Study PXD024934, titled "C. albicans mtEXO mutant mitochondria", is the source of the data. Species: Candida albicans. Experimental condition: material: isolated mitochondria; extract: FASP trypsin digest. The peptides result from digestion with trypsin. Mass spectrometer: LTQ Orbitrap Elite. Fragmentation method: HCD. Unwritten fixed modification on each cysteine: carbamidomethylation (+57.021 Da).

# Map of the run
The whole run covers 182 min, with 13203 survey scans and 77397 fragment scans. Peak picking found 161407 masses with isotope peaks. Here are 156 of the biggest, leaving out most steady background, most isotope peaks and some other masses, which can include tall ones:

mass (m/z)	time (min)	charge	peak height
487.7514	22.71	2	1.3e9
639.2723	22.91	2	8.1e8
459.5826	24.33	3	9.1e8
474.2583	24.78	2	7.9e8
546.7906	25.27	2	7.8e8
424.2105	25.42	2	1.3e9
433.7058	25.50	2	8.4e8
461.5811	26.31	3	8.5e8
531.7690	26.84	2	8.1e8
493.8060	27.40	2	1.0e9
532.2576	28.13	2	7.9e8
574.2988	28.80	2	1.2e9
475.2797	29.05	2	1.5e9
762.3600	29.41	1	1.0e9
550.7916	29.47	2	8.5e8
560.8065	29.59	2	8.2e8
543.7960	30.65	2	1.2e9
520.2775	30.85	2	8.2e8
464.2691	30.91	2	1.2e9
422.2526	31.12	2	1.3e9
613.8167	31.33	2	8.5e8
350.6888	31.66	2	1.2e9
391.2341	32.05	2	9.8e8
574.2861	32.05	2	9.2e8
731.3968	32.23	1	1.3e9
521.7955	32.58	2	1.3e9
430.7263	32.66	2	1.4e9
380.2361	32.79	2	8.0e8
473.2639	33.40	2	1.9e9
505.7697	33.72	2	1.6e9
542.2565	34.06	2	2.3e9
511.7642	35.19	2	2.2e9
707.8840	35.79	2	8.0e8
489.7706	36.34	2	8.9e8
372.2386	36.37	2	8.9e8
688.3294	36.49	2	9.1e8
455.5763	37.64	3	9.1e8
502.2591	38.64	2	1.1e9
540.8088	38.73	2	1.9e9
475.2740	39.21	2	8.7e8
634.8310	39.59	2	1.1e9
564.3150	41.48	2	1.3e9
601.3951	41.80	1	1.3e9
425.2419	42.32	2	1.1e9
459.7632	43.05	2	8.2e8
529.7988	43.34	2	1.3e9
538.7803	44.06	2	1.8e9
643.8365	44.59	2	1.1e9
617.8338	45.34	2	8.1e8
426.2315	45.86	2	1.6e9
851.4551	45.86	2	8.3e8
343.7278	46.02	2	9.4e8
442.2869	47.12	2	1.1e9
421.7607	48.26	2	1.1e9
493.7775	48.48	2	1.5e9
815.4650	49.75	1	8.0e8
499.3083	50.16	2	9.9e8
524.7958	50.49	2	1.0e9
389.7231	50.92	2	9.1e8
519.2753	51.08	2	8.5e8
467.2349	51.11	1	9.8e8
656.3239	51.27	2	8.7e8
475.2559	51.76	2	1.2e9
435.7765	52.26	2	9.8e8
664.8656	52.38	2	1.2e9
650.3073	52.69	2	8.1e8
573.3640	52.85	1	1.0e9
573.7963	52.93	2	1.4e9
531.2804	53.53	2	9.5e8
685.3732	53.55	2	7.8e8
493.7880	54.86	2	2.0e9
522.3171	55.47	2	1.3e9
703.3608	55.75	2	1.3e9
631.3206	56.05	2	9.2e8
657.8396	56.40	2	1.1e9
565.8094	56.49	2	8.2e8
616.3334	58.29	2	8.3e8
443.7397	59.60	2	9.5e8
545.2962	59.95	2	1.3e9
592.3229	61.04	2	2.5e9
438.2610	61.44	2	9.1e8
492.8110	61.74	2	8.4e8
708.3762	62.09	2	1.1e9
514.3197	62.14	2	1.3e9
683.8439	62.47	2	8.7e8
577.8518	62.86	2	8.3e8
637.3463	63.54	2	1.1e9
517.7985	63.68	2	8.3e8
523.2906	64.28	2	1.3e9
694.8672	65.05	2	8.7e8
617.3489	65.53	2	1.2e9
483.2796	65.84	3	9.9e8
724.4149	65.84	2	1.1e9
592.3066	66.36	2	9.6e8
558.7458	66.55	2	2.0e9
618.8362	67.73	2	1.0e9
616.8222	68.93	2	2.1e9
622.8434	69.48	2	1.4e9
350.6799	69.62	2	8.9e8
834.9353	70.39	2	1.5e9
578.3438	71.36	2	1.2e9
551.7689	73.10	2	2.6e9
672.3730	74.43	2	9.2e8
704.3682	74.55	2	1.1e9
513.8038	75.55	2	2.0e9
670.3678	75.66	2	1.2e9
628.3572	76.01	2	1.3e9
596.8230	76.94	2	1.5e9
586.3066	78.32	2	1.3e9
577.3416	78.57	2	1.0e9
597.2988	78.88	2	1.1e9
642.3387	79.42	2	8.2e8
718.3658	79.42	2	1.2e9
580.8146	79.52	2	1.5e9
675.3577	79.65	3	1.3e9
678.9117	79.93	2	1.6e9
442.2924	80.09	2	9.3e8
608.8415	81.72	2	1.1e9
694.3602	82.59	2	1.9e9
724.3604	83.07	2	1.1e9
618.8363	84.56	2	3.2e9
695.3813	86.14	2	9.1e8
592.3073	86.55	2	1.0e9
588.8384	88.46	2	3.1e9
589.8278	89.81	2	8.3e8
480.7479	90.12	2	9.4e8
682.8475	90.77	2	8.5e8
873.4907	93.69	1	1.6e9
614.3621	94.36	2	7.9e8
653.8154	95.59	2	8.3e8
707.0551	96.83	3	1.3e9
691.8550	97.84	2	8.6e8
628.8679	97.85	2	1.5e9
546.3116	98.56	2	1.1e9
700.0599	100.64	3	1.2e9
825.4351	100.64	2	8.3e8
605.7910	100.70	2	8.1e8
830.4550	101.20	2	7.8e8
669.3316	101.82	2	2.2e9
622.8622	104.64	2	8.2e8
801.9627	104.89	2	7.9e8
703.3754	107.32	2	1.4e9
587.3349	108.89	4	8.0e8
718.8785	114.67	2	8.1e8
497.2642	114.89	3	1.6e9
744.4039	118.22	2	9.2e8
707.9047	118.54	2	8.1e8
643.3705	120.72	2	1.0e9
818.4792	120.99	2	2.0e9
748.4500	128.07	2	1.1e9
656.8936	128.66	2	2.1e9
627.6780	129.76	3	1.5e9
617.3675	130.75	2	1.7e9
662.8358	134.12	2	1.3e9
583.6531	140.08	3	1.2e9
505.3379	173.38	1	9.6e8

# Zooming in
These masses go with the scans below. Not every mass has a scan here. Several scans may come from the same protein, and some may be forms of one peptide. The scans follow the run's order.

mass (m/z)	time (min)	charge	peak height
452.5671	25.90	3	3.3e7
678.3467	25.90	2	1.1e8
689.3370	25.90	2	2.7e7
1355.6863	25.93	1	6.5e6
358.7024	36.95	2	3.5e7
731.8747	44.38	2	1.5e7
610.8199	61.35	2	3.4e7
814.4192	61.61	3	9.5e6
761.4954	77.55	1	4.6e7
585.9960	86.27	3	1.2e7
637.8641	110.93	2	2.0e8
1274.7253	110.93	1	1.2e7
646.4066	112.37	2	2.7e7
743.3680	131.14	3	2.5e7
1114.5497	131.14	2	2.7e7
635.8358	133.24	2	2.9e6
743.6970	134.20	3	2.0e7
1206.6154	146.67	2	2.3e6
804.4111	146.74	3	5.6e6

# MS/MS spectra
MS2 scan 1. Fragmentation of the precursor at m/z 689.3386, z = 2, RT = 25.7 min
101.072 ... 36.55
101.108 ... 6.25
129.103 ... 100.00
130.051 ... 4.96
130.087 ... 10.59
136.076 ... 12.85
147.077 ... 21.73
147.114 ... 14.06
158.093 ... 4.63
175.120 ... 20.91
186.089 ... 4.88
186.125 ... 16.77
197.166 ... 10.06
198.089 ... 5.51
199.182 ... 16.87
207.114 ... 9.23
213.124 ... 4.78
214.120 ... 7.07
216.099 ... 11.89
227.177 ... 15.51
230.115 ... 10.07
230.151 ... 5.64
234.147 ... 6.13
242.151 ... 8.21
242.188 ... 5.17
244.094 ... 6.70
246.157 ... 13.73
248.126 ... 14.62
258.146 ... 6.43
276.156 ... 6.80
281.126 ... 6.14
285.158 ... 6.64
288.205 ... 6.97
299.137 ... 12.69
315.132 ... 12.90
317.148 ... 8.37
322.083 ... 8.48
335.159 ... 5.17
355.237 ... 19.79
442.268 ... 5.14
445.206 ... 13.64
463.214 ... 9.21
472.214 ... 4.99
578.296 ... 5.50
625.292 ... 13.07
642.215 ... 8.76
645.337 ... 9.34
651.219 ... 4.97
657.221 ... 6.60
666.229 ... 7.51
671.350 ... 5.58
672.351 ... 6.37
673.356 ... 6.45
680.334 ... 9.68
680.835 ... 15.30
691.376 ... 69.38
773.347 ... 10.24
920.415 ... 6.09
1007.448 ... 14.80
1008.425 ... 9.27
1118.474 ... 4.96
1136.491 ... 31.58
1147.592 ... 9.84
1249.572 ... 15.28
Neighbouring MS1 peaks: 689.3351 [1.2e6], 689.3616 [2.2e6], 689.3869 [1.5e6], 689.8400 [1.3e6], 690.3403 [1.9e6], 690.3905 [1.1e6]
ID: unassigned

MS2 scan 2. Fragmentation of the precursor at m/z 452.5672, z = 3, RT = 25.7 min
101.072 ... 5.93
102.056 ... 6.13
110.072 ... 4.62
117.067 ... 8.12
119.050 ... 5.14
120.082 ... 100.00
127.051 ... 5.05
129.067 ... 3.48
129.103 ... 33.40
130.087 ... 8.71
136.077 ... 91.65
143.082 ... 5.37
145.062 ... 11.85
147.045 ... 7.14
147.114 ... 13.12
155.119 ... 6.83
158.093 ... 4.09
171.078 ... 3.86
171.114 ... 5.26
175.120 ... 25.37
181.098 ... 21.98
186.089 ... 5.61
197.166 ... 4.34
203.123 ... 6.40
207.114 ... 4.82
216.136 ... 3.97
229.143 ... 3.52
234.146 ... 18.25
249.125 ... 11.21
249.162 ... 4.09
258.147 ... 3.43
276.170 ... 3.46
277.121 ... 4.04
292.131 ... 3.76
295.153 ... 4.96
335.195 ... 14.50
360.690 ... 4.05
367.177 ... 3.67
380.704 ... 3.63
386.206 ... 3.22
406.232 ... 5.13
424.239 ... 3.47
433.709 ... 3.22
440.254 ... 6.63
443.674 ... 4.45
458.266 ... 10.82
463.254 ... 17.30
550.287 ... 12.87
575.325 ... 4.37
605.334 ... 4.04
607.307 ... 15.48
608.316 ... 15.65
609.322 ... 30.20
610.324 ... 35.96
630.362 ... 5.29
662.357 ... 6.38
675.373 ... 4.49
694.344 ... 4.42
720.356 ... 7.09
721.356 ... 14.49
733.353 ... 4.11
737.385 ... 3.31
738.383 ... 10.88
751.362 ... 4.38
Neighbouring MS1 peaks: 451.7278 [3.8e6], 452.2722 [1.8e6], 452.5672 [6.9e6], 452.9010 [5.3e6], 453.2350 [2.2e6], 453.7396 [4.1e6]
ID: KIESFGSGSGATSK (prob. 0.99)
Annotation:
102.056,immonium E
120.082,immonium F
129.103,y1-H2O
130.087,y1-NH3
147.114,y1
216.136,y2-H2O
234.146,y2
292.131,int SFG
295.153,y7-H2O(2+)
335.195,y3
367.177,y9-H2O(2+)
406.232,y4
440.254,b4-H2O
458.266,b4
463.254,y5
550.287,y6
605.334,b5
607.307,y7
662.357,b6
694.344,y8
733.353,y9-H2O
751.362,y9

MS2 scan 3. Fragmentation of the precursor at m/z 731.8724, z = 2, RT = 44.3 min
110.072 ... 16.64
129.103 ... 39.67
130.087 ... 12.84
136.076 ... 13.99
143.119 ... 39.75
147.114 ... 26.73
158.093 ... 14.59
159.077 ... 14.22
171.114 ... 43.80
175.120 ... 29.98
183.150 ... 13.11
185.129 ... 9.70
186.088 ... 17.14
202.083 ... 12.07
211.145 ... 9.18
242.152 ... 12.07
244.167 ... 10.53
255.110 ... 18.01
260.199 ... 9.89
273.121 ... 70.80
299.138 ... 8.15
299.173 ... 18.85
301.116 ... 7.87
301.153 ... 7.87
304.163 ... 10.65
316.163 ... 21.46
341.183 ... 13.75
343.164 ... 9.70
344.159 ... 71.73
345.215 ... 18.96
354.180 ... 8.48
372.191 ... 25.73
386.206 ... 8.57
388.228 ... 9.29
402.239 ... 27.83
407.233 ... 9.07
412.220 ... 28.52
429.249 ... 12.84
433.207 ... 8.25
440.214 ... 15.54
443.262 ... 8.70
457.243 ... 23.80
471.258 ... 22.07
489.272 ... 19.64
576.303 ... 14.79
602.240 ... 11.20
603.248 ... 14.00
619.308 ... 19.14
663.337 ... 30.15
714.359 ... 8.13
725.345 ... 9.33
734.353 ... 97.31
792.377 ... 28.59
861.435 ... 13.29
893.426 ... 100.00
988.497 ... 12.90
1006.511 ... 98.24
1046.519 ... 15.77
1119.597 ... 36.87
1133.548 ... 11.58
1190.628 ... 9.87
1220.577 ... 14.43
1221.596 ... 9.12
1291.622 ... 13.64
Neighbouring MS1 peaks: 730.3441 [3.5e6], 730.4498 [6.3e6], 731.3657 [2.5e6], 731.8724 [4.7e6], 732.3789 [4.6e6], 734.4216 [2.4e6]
ID: ASNALLTESSSGPTK (prob. 0.90)
Annotation:
129.103,y1-H2O
130.087,y1-NH3
147.114,y1
158.093,int NA-CO
159.077,b2
185.129,int AL
186.088,int NA
202.083,int SN
255.110,b3-H2O
273.121,b3
299.173,int NAL
316.163,a4
343.164,int SGPT
344.159,b4
345.215,y3
386.206,int SNAL
402.239,y4
429.249,a5
440.214,b5-NH3
457.243,b5
471.258,y5-H2O
489.272,y5
576.303,y6
663.337,y7
792.377,y8
893.426,y9
988.497,y10-H2O
1006.511,y10
1119.597,y11
1190.628,y12

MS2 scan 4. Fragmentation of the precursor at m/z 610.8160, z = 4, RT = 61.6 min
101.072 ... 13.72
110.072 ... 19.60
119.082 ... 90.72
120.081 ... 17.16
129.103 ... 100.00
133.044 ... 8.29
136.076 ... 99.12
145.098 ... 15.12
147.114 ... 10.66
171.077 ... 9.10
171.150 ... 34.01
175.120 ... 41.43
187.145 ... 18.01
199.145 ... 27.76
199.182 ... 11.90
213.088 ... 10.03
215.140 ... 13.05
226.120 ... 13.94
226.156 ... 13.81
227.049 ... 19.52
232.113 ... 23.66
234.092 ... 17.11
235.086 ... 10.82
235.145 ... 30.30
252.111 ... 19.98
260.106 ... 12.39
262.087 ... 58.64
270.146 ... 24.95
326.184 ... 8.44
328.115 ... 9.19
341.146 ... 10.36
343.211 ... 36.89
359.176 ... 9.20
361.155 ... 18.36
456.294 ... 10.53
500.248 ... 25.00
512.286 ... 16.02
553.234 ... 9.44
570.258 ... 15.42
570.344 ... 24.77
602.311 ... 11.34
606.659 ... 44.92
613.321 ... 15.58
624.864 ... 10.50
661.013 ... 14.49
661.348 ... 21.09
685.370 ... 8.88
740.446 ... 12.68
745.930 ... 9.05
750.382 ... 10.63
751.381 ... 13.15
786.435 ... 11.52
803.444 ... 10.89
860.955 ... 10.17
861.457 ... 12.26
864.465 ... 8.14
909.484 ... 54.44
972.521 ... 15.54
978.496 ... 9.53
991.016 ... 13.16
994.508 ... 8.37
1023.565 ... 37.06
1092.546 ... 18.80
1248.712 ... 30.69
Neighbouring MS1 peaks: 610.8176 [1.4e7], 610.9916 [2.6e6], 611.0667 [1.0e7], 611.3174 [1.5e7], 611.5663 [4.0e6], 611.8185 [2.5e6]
ID: TCVVYPDDNKPKPGEGLNLPAR (prob. 0.99)
Annotation:
133.044,immonium C(cam)
136.076,immonium Y
171.150,int VV-CO
175.120,y1
199.145,int VV
213.088,int PD
226.156,int KP
232.113,int CV-CO
234.092,a2
260.106,int CV
262.087,b2
326.184,y3-NH3
328.115,int PDD
341.146,int PGEG
343.211,y3
359.176,int CVV
361.155,b3
456.294,y4
512.286,y10(2+)
570.258,int PDDNK
570.344,y5
606.659,y17(3+)
624.864,y12(2+)
661.013,y18(3+)
661.348,y18(3+) M+1
740.446,y7
745.930,y14(2+)
803.444,y15(2+)
860.955,y16(2+)
861.457,y16(2+) M+1
909.484,y17(2+)
991.016,y18(2+)
1023.565,y10
1248.712,y12

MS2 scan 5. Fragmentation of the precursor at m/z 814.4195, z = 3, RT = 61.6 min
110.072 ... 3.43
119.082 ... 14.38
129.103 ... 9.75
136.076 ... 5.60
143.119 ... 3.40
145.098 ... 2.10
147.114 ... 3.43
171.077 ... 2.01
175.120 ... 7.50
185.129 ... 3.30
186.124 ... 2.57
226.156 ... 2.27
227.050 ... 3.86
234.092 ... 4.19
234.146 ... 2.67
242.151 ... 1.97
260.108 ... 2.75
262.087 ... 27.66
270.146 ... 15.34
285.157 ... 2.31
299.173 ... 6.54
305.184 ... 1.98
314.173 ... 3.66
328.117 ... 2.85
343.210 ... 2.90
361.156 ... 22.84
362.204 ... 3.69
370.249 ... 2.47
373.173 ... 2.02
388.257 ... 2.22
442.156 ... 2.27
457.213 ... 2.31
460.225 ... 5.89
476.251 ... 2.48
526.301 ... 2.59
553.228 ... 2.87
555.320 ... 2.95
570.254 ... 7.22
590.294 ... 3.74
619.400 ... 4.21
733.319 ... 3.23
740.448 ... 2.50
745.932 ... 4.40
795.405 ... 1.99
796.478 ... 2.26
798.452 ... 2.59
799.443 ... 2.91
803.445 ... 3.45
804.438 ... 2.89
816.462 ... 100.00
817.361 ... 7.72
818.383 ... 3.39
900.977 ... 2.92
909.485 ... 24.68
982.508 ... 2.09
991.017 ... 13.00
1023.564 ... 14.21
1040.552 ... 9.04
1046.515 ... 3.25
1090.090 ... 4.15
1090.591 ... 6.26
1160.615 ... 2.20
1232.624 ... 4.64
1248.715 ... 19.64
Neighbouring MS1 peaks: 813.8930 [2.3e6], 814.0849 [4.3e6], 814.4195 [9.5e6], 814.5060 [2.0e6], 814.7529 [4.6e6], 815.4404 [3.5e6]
ID: TCVVYPDDNKPKPGEGLNLPAR at M+1 (prob. 0.99)
Annotation:
136.076,immonium Y
175.120,y1
226.156,int KP
234.092,a2
260.108,int CV
262.087,b2
285.157,int GLN
328.117,int PDD
343.210,y3
361.156,b3
442.156,int PDDN
460.225,b4
570.254,int PDDNK
740.448,y7
745.932,y14(2+)
803.445,y15(2+)
817.361,b7-H2O
900.977,y17-NH3(2+)
909.485,y17(2+)
982.508,y18-NH3(2+)
991.017,y18(2+)
1023.564,y10
1040.552,y19(2+)
1090.090,y20(2+)
1090.591,y20(2+) M+1
1248.715,y12

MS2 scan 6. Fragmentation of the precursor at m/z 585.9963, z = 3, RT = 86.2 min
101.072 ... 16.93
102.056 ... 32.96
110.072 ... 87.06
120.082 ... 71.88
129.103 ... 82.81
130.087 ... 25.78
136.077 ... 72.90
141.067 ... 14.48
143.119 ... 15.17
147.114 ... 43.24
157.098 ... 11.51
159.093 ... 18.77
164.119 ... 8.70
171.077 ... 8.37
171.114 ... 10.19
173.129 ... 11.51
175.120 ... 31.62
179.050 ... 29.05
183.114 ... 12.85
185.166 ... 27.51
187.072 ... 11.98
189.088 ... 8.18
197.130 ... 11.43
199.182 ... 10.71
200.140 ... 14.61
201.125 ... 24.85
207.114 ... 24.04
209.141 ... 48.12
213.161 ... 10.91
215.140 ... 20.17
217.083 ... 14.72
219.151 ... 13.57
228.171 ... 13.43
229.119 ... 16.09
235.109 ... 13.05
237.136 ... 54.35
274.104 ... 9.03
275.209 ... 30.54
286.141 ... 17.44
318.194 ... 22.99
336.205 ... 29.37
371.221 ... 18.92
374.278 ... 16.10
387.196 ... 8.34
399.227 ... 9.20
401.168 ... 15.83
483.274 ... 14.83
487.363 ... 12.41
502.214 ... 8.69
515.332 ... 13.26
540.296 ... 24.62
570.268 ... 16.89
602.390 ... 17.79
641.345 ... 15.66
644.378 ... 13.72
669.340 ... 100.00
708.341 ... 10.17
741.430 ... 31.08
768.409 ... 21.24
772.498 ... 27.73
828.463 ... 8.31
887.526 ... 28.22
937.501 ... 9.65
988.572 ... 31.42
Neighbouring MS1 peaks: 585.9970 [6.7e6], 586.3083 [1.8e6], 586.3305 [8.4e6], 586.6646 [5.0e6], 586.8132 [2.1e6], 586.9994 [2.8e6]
ID: HVVFGEVTDGLDIVKK (prob. 0.99)
Annotation:
102.056,immonium E
110.072,immonium H
120.082,immonium F
129.103,y1-H2O
130.087,y1-NH3
143.119,int GL-CO
147.114,y1
171.114,int GL
173.129,int VT-CO
183.114,int VT-H2O
185.166,int IV-CO
187.072,int GE
189.088,int TD-CO
201.125,int VT
209.141,a2
213.161,int IV
217.083,int TD
228.171,int VK
229.119,int EV
237.136,b2
274.104,int TDG
275.209,y2
286.141,int GEV
318.194,b3-H2O
336.205,b3
374.278,y3
399.227,int GLDI
401.168,int DGLD
483.274,b4
487.363,y4
540.296,b5
602.390,y5
641.345,a6
669.340,b6
768.409,b7
772.498,y7
887.526,y8
988.572,y9

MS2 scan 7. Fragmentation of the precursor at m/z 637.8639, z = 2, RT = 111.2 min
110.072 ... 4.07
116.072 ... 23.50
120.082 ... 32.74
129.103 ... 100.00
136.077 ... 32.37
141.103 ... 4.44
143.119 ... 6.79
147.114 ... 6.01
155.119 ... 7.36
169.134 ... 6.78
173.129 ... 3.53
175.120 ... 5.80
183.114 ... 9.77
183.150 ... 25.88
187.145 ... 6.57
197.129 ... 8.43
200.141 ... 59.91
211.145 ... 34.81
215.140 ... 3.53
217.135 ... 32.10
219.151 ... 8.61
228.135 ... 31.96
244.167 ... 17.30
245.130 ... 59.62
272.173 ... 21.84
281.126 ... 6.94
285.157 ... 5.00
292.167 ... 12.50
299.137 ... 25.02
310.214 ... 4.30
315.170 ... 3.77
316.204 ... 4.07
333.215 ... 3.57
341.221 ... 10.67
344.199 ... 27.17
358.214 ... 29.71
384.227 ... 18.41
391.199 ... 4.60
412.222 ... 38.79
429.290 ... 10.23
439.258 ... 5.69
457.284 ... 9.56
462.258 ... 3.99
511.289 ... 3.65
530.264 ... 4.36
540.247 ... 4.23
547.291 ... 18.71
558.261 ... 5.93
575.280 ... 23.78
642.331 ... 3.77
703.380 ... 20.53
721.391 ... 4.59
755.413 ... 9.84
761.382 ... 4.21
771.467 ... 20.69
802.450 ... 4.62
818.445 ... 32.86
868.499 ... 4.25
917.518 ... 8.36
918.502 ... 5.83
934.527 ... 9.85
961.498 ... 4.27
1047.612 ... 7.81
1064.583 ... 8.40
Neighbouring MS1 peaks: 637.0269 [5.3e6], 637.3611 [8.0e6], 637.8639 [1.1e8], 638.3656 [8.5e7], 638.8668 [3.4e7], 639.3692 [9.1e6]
ID: LPFVPSNLYKP (prob. 0.99)
Annotation:
116.072,y1
120.082,immonium F
136.077,immonium Y
183.150,a2
211.145,b2
244.167,y2
281.126,int PSN-H2O
299.137,int PSN
315.170,int SNL
344.199,int PFV
358.214,b3
391.199,int NLY
412.222,int PSNL
429.290,a4
457.284,b4
642.331,int PFVPSN
703.380,y6-H2O
721.391,y6
755.413,b7
818.445,y7
868.499,b8
917.518,y8
1064.583,y9

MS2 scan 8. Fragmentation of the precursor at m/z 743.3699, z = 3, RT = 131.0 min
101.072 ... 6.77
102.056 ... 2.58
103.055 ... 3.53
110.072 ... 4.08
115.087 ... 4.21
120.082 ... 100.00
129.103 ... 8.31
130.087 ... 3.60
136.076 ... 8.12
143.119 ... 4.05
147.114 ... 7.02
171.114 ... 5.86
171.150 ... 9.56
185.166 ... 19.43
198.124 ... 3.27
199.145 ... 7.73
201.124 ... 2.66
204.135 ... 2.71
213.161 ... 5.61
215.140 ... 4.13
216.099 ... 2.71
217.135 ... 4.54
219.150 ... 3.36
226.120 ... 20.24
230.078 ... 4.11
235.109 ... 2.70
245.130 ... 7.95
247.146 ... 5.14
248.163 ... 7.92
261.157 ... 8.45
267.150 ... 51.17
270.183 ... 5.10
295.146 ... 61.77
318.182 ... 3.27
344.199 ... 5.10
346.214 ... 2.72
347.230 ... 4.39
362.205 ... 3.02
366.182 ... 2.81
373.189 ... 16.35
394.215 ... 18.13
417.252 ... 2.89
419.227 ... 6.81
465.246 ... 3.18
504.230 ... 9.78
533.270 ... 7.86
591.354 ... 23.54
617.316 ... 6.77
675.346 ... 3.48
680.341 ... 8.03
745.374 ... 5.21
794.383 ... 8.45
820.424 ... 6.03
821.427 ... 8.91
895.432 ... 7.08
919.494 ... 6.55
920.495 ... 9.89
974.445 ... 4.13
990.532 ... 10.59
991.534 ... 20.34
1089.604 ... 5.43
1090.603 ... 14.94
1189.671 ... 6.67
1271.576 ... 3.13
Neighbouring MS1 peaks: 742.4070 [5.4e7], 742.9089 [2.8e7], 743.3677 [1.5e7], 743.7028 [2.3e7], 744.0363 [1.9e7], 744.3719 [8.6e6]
ID: VIPQFMLQGGDFTNFNGTGGK (prob. 0.99)
Annotation:
101.072,immonium Q
120.082,immonium F
129.103,y1-H2O
130.087,y1-NH3
147.114,y1
185.166,a2
204.135,y2
213.161,b2
216.099,int GTG
230.078,int GGD
261.157,y3
344.199,y4-H2O
362.205,y4
373.189,int PQF
419.227,y5
504.230,int PQFM
533.270,y6
617.316,int PQFML
680.341,y7
745.374,int PQFMLQ
794.383,y8
895.432,y9
1271.576,y13
Apparently also in the isolation window: FFVVAVNDPFVTK (2+, m/z 741.91): y2 248.163, b2 295.146, y3 347.230, b3 394.215, y5 591.354, y7 820.424, y8 919.494, y9 990.532, y10 1089.604

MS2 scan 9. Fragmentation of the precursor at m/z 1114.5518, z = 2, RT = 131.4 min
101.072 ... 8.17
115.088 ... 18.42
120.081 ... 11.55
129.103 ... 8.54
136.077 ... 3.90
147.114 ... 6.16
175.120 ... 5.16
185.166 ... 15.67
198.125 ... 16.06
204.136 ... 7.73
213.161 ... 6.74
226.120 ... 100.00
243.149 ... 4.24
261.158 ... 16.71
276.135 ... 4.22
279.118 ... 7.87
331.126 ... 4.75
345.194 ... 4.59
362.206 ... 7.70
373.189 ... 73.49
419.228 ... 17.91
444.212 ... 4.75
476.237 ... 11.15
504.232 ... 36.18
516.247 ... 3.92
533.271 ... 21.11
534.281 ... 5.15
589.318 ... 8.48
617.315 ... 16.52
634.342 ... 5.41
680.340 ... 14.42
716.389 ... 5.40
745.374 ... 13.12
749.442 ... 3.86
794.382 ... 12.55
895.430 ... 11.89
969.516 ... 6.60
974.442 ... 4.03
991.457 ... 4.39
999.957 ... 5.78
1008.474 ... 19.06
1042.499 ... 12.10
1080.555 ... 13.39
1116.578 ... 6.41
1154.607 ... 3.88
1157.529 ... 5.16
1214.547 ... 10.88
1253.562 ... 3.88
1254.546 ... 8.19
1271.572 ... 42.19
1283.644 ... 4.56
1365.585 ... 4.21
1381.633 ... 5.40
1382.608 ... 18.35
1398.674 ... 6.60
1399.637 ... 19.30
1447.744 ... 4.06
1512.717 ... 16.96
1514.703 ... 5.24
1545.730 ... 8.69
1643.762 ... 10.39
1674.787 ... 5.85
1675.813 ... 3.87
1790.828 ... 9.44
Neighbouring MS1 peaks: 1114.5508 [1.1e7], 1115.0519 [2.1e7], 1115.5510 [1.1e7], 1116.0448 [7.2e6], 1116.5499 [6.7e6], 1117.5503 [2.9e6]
The same neutral mass as scan 8, at another charge and at about the same time. The peaks in common include that scan's y3, y4, y5, y6, y7, y8, y9 and y13.
ID: VIPQFMLQGGDFTNFNGTGGK (prob. 0.99)
Annotation:
101.072,immonium Q
120.081,immonium F
129.103,y1-H2O
147.114,y1
185.166,a2
198.125,int PQ-CO
204.136,y2
213.161,b2
226.120,int PQ
243.149,y3-H2O
261.158,y3
276.135,int QF
279.118,int FM
362.206,y4
373.189,int PQF
419.228,y5
504.232,int PQFM
516.247,y6-NH3
533.271,y6
617.315,int PQFML
680.340,y7
716.389,b6
745.374,int PQFMLQ
794.382,y8
895.430,y9
999.957,y19-NH3(2+)
1008.474,y19(2+)
1042.499,y10
1157.529,y11
1214.547,y12
1253.562,y13-H2O
1254.546,y13-NH3
1271.572,y13
1381.633,y14-H2O
1382.608,y14-NH3
1399.637,y14
1512.717,y15
1643.762,y16
1790.828,y17

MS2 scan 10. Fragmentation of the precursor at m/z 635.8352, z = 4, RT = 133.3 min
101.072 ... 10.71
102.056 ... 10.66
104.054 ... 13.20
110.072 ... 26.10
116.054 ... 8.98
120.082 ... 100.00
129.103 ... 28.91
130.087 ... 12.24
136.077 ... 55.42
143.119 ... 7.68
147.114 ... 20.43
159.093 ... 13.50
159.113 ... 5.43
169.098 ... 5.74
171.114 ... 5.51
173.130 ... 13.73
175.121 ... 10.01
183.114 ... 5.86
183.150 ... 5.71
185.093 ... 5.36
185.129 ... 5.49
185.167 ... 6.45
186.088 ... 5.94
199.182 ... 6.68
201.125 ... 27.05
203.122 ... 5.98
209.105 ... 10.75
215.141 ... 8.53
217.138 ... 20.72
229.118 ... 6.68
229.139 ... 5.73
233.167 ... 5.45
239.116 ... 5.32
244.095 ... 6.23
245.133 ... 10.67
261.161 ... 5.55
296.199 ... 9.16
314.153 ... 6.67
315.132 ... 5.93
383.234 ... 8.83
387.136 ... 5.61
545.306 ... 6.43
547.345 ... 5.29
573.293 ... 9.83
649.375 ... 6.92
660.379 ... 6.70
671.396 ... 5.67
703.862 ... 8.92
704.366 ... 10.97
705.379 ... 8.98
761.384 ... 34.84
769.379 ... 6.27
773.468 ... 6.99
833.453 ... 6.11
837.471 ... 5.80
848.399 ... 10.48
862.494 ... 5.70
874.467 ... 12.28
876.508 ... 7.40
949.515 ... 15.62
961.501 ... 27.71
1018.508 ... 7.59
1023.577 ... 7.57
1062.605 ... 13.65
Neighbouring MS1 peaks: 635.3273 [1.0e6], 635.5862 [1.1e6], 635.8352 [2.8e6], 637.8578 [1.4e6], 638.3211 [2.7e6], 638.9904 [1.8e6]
ID: KTDDLFSAATDQAIISSDIFRPK at M+1 (prob. 0.85)
Annotation:
101.072,immonium Q
120.082,immonium F
129.103,y1-H2O
130.087,y1-NH3
147.114,y1
183.114,y4(3+)
315.132,int DQA
383.234,y3-NH3
547.345,y4
573.293,b5
862.494,y7
949.515,y8
1062.605,y9

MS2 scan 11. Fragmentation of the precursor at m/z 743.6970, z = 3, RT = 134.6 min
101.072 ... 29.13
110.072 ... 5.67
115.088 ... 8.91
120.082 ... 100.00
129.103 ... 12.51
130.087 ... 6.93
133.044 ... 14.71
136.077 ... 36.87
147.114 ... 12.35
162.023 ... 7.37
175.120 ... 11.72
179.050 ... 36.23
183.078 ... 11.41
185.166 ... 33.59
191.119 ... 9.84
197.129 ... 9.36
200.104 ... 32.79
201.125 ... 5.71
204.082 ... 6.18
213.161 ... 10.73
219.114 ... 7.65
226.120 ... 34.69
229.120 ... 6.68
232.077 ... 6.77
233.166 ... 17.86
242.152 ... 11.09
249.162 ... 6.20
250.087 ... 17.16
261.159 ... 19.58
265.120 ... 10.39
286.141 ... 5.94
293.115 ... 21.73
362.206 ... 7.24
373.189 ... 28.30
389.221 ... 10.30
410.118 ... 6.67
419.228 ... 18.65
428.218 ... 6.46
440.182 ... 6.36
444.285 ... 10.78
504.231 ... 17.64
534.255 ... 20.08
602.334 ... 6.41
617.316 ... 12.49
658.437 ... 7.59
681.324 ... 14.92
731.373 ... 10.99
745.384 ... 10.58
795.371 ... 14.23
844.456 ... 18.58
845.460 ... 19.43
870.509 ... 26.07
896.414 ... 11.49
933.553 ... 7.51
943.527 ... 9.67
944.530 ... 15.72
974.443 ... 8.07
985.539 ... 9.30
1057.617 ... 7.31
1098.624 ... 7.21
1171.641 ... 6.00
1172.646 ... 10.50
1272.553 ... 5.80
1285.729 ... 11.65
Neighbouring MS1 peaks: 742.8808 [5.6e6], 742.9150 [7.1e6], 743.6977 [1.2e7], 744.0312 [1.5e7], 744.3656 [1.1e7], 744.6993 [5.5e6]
Against scan 9, the neutral mass is about 0.98 Da heavier. Recurring here: that scan's b2, y1, y3, y4 and y5. Shifted by that mass: scan 9's y6 to 534.255, y7 to 681.324, y8 to 795.371, y9 to 896.414, y13 to 1272.553.
ID: VIPQFMLQGGDFTNFN(+0.98)GTGGK (prob. 0.99)
Annotation:
101.072,immonium Q
120.082,immonium F
129.103,y1-H2O
130.087,y1-NH3
147.114,y1
185.166,a2
213.161,b2
261.159,y3
362.206,y4
373.189,int PQF
419.228,y5
504.231,int PQFM
534.255,y6
617.316,int PQFML
681.324,y7
795.371,y8
896.414,y9
1272.553,y13

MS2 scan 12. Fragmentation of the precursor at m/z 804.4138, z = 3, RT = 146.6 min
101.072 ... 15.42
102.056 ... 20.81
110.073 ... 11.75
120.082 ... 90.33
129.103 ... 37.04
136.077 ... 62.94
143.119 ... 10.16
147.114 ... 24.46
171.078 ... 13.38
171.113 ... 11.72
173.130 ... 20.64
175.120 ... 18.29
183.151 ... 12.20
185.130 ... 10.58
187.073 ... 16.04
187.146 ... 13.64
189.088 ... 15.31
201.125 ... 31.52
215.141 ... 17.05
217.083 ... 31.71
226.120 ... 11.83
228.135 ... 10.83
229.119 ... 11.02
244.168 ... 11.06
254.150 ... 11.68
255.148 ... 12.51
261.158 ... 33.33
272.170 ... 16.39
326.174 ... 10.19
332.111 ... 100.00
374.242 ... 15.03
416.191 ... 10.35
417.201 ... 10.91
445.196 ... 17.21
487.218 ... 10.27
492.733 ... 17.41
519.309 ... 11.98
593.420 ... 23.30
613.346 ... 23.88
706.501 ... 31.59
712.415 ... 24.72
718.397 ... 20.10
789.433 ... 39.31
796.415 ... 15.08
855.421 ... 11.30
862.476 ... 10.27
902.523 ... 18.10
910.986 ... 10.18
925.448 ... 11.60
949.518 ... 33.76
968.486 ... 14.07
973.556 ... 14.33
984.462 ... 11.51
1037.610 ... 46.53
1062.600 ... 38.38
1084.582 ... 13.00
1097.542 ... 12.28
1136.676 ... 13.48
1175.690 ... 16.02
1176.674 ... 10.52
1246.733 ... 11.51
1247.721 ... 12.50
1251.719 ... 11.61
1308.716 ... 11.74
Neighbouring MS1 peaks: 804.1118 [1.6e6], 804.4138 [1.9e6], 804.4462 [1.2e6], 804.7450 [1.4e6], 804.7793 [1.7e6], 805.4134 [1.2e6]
ID: TDDLFSAATDQAIISSDIFRPK (prob. 0.90)
Annotation:
101.072,immonium Q
120.082,immonium F
129.103,y1-H2O
147.114,y1
189.088,a2
217.083,b2
244.168,y2
332.111,b3
417.201,a4
445.196,b4
862.476,y7
949.518,y8
1062.600,y9
1175.690,y10
1246.733,y11

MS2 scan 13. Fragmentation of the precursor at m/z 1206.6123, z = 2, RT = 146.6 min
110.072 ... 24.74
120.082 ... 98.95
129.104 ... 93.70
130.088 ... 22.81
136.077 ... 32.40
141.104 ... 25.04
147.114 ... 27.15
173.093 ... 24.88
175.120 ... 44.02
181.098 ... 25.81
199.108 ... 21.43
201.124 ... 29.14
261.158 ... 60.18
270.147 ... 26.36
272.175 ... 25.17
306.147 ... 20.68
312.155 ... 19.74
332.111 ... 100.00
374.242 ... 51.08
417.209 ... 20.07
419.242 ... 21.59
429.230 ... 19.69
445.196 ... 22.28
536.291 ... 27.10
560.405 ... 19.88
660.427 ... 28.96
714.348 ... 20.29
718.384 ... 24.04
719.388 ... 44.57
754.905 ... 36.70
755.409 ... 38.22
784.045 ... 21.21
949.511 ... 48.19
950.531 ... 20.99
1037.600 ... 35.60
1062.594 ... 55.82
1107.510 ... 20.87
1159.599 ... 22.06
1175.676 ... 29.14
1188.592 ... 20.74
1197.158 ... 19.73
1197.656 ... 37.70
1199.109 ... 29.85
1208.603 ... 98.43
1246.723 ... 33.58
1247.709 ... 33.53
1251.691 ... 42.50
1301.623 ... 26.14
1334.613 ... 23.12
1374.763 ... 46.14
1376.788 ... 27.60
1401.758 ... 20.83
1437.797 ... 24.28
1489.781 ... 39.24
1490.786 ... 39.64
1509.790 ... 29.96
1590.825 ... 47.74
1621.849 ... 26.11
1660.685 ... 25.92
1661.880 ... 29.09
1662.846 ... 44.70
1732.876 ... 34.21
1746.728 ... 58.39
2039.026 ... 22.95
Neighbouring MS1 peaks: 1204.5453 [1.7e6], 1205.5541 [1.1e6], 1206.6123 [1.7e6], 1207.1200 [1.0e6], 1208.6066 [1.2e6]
ID: TDDLFSAATDQAIISSDIFRPK at M+1 (prob. 0.99)
Annotation:
120.082,immonium F
129.104,y1-H2O
130.088,y1-NH3
147.114,y1
306.147,int FSA
332.111,b3
445.196,b4
660.427,y5
949.511,y8
1062.594,y9
1175.676,y10
1246.723,y11
1374.763,y12
1489.781,y13
1490.786,y13 M+1
1590.825,y14
1661.880,y15

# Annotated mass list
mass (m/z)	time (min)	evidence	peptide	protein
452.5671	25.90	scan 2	KIESFGSGSGATSK	CYP1
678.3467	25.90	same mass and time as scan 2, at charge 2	KIESFGSGSGATSK	CYP1
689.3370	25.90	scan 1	unknown	-
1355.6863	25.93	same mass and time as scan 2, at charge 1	KIESFGSGSGATSK	CYP1
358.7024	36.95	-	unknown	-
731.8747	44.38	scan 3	ASNALLTESSSGPTK	FG-nucleoporin (A0A1D8PKH4)
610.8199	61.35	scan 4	TCVVYPDDNKPKPGEGLNLPAR	FG-nucleoporin (A0A1D8PKH4)
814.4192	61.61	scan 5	TCVVYPDDNKPKPGEGLNLPAR at M+1	FG-nucleoporin (A0A1D8PKH4)
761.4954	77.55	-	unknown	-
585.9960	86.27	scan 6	HVVFGEVTDGLDIVKK	CYP1
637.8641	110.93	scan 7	LPFVPSNLYKP	GCV1
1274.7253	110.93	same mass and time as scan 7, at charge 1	LPFVPSNLYKP	GCV1
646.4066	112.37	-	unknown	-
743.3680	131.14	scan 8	VIPQFMLQGGDFTNFNGTGGK	CYP1
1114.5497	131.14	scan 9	VIPQFMLQGGDFTNFNGTGGK	CYP1
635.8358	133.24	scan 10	KTDDLFSAATDQAIISSDIFRPK at M+1	FG-nucleoporin (A0A1D8PKH4)
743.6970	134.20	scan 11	VIPQFMLQGGDFTNFN(+0.98)GTGGK	CYP1
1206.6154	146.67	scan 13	TDDLFSAATDQAIISSDIFRPK at M+1	FG-nucleoporin (A0A1D8PKH4)
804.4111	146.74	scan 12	TDDLFSAATDQAIISSDIFRPK	FG-nucleoporin (A0A1D8PKH4)

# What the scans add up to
- Scans 2, 6, 8, 9 and 11: 3 peptides of Peptidyl-prolyl cis-trans isomerase (CYP1, P22011). These scans cover residues 54-74 and 124-152 of its 162 residues.
- Scans 3, 4, 5, 10, 12 and 13: 4 peptides of FG-nucleoporin (CAALFM_C306440WA, A0A1D8PKH4). These scans cover residues 853-875, 888-902 and 1017-1038 of its 1096 residues.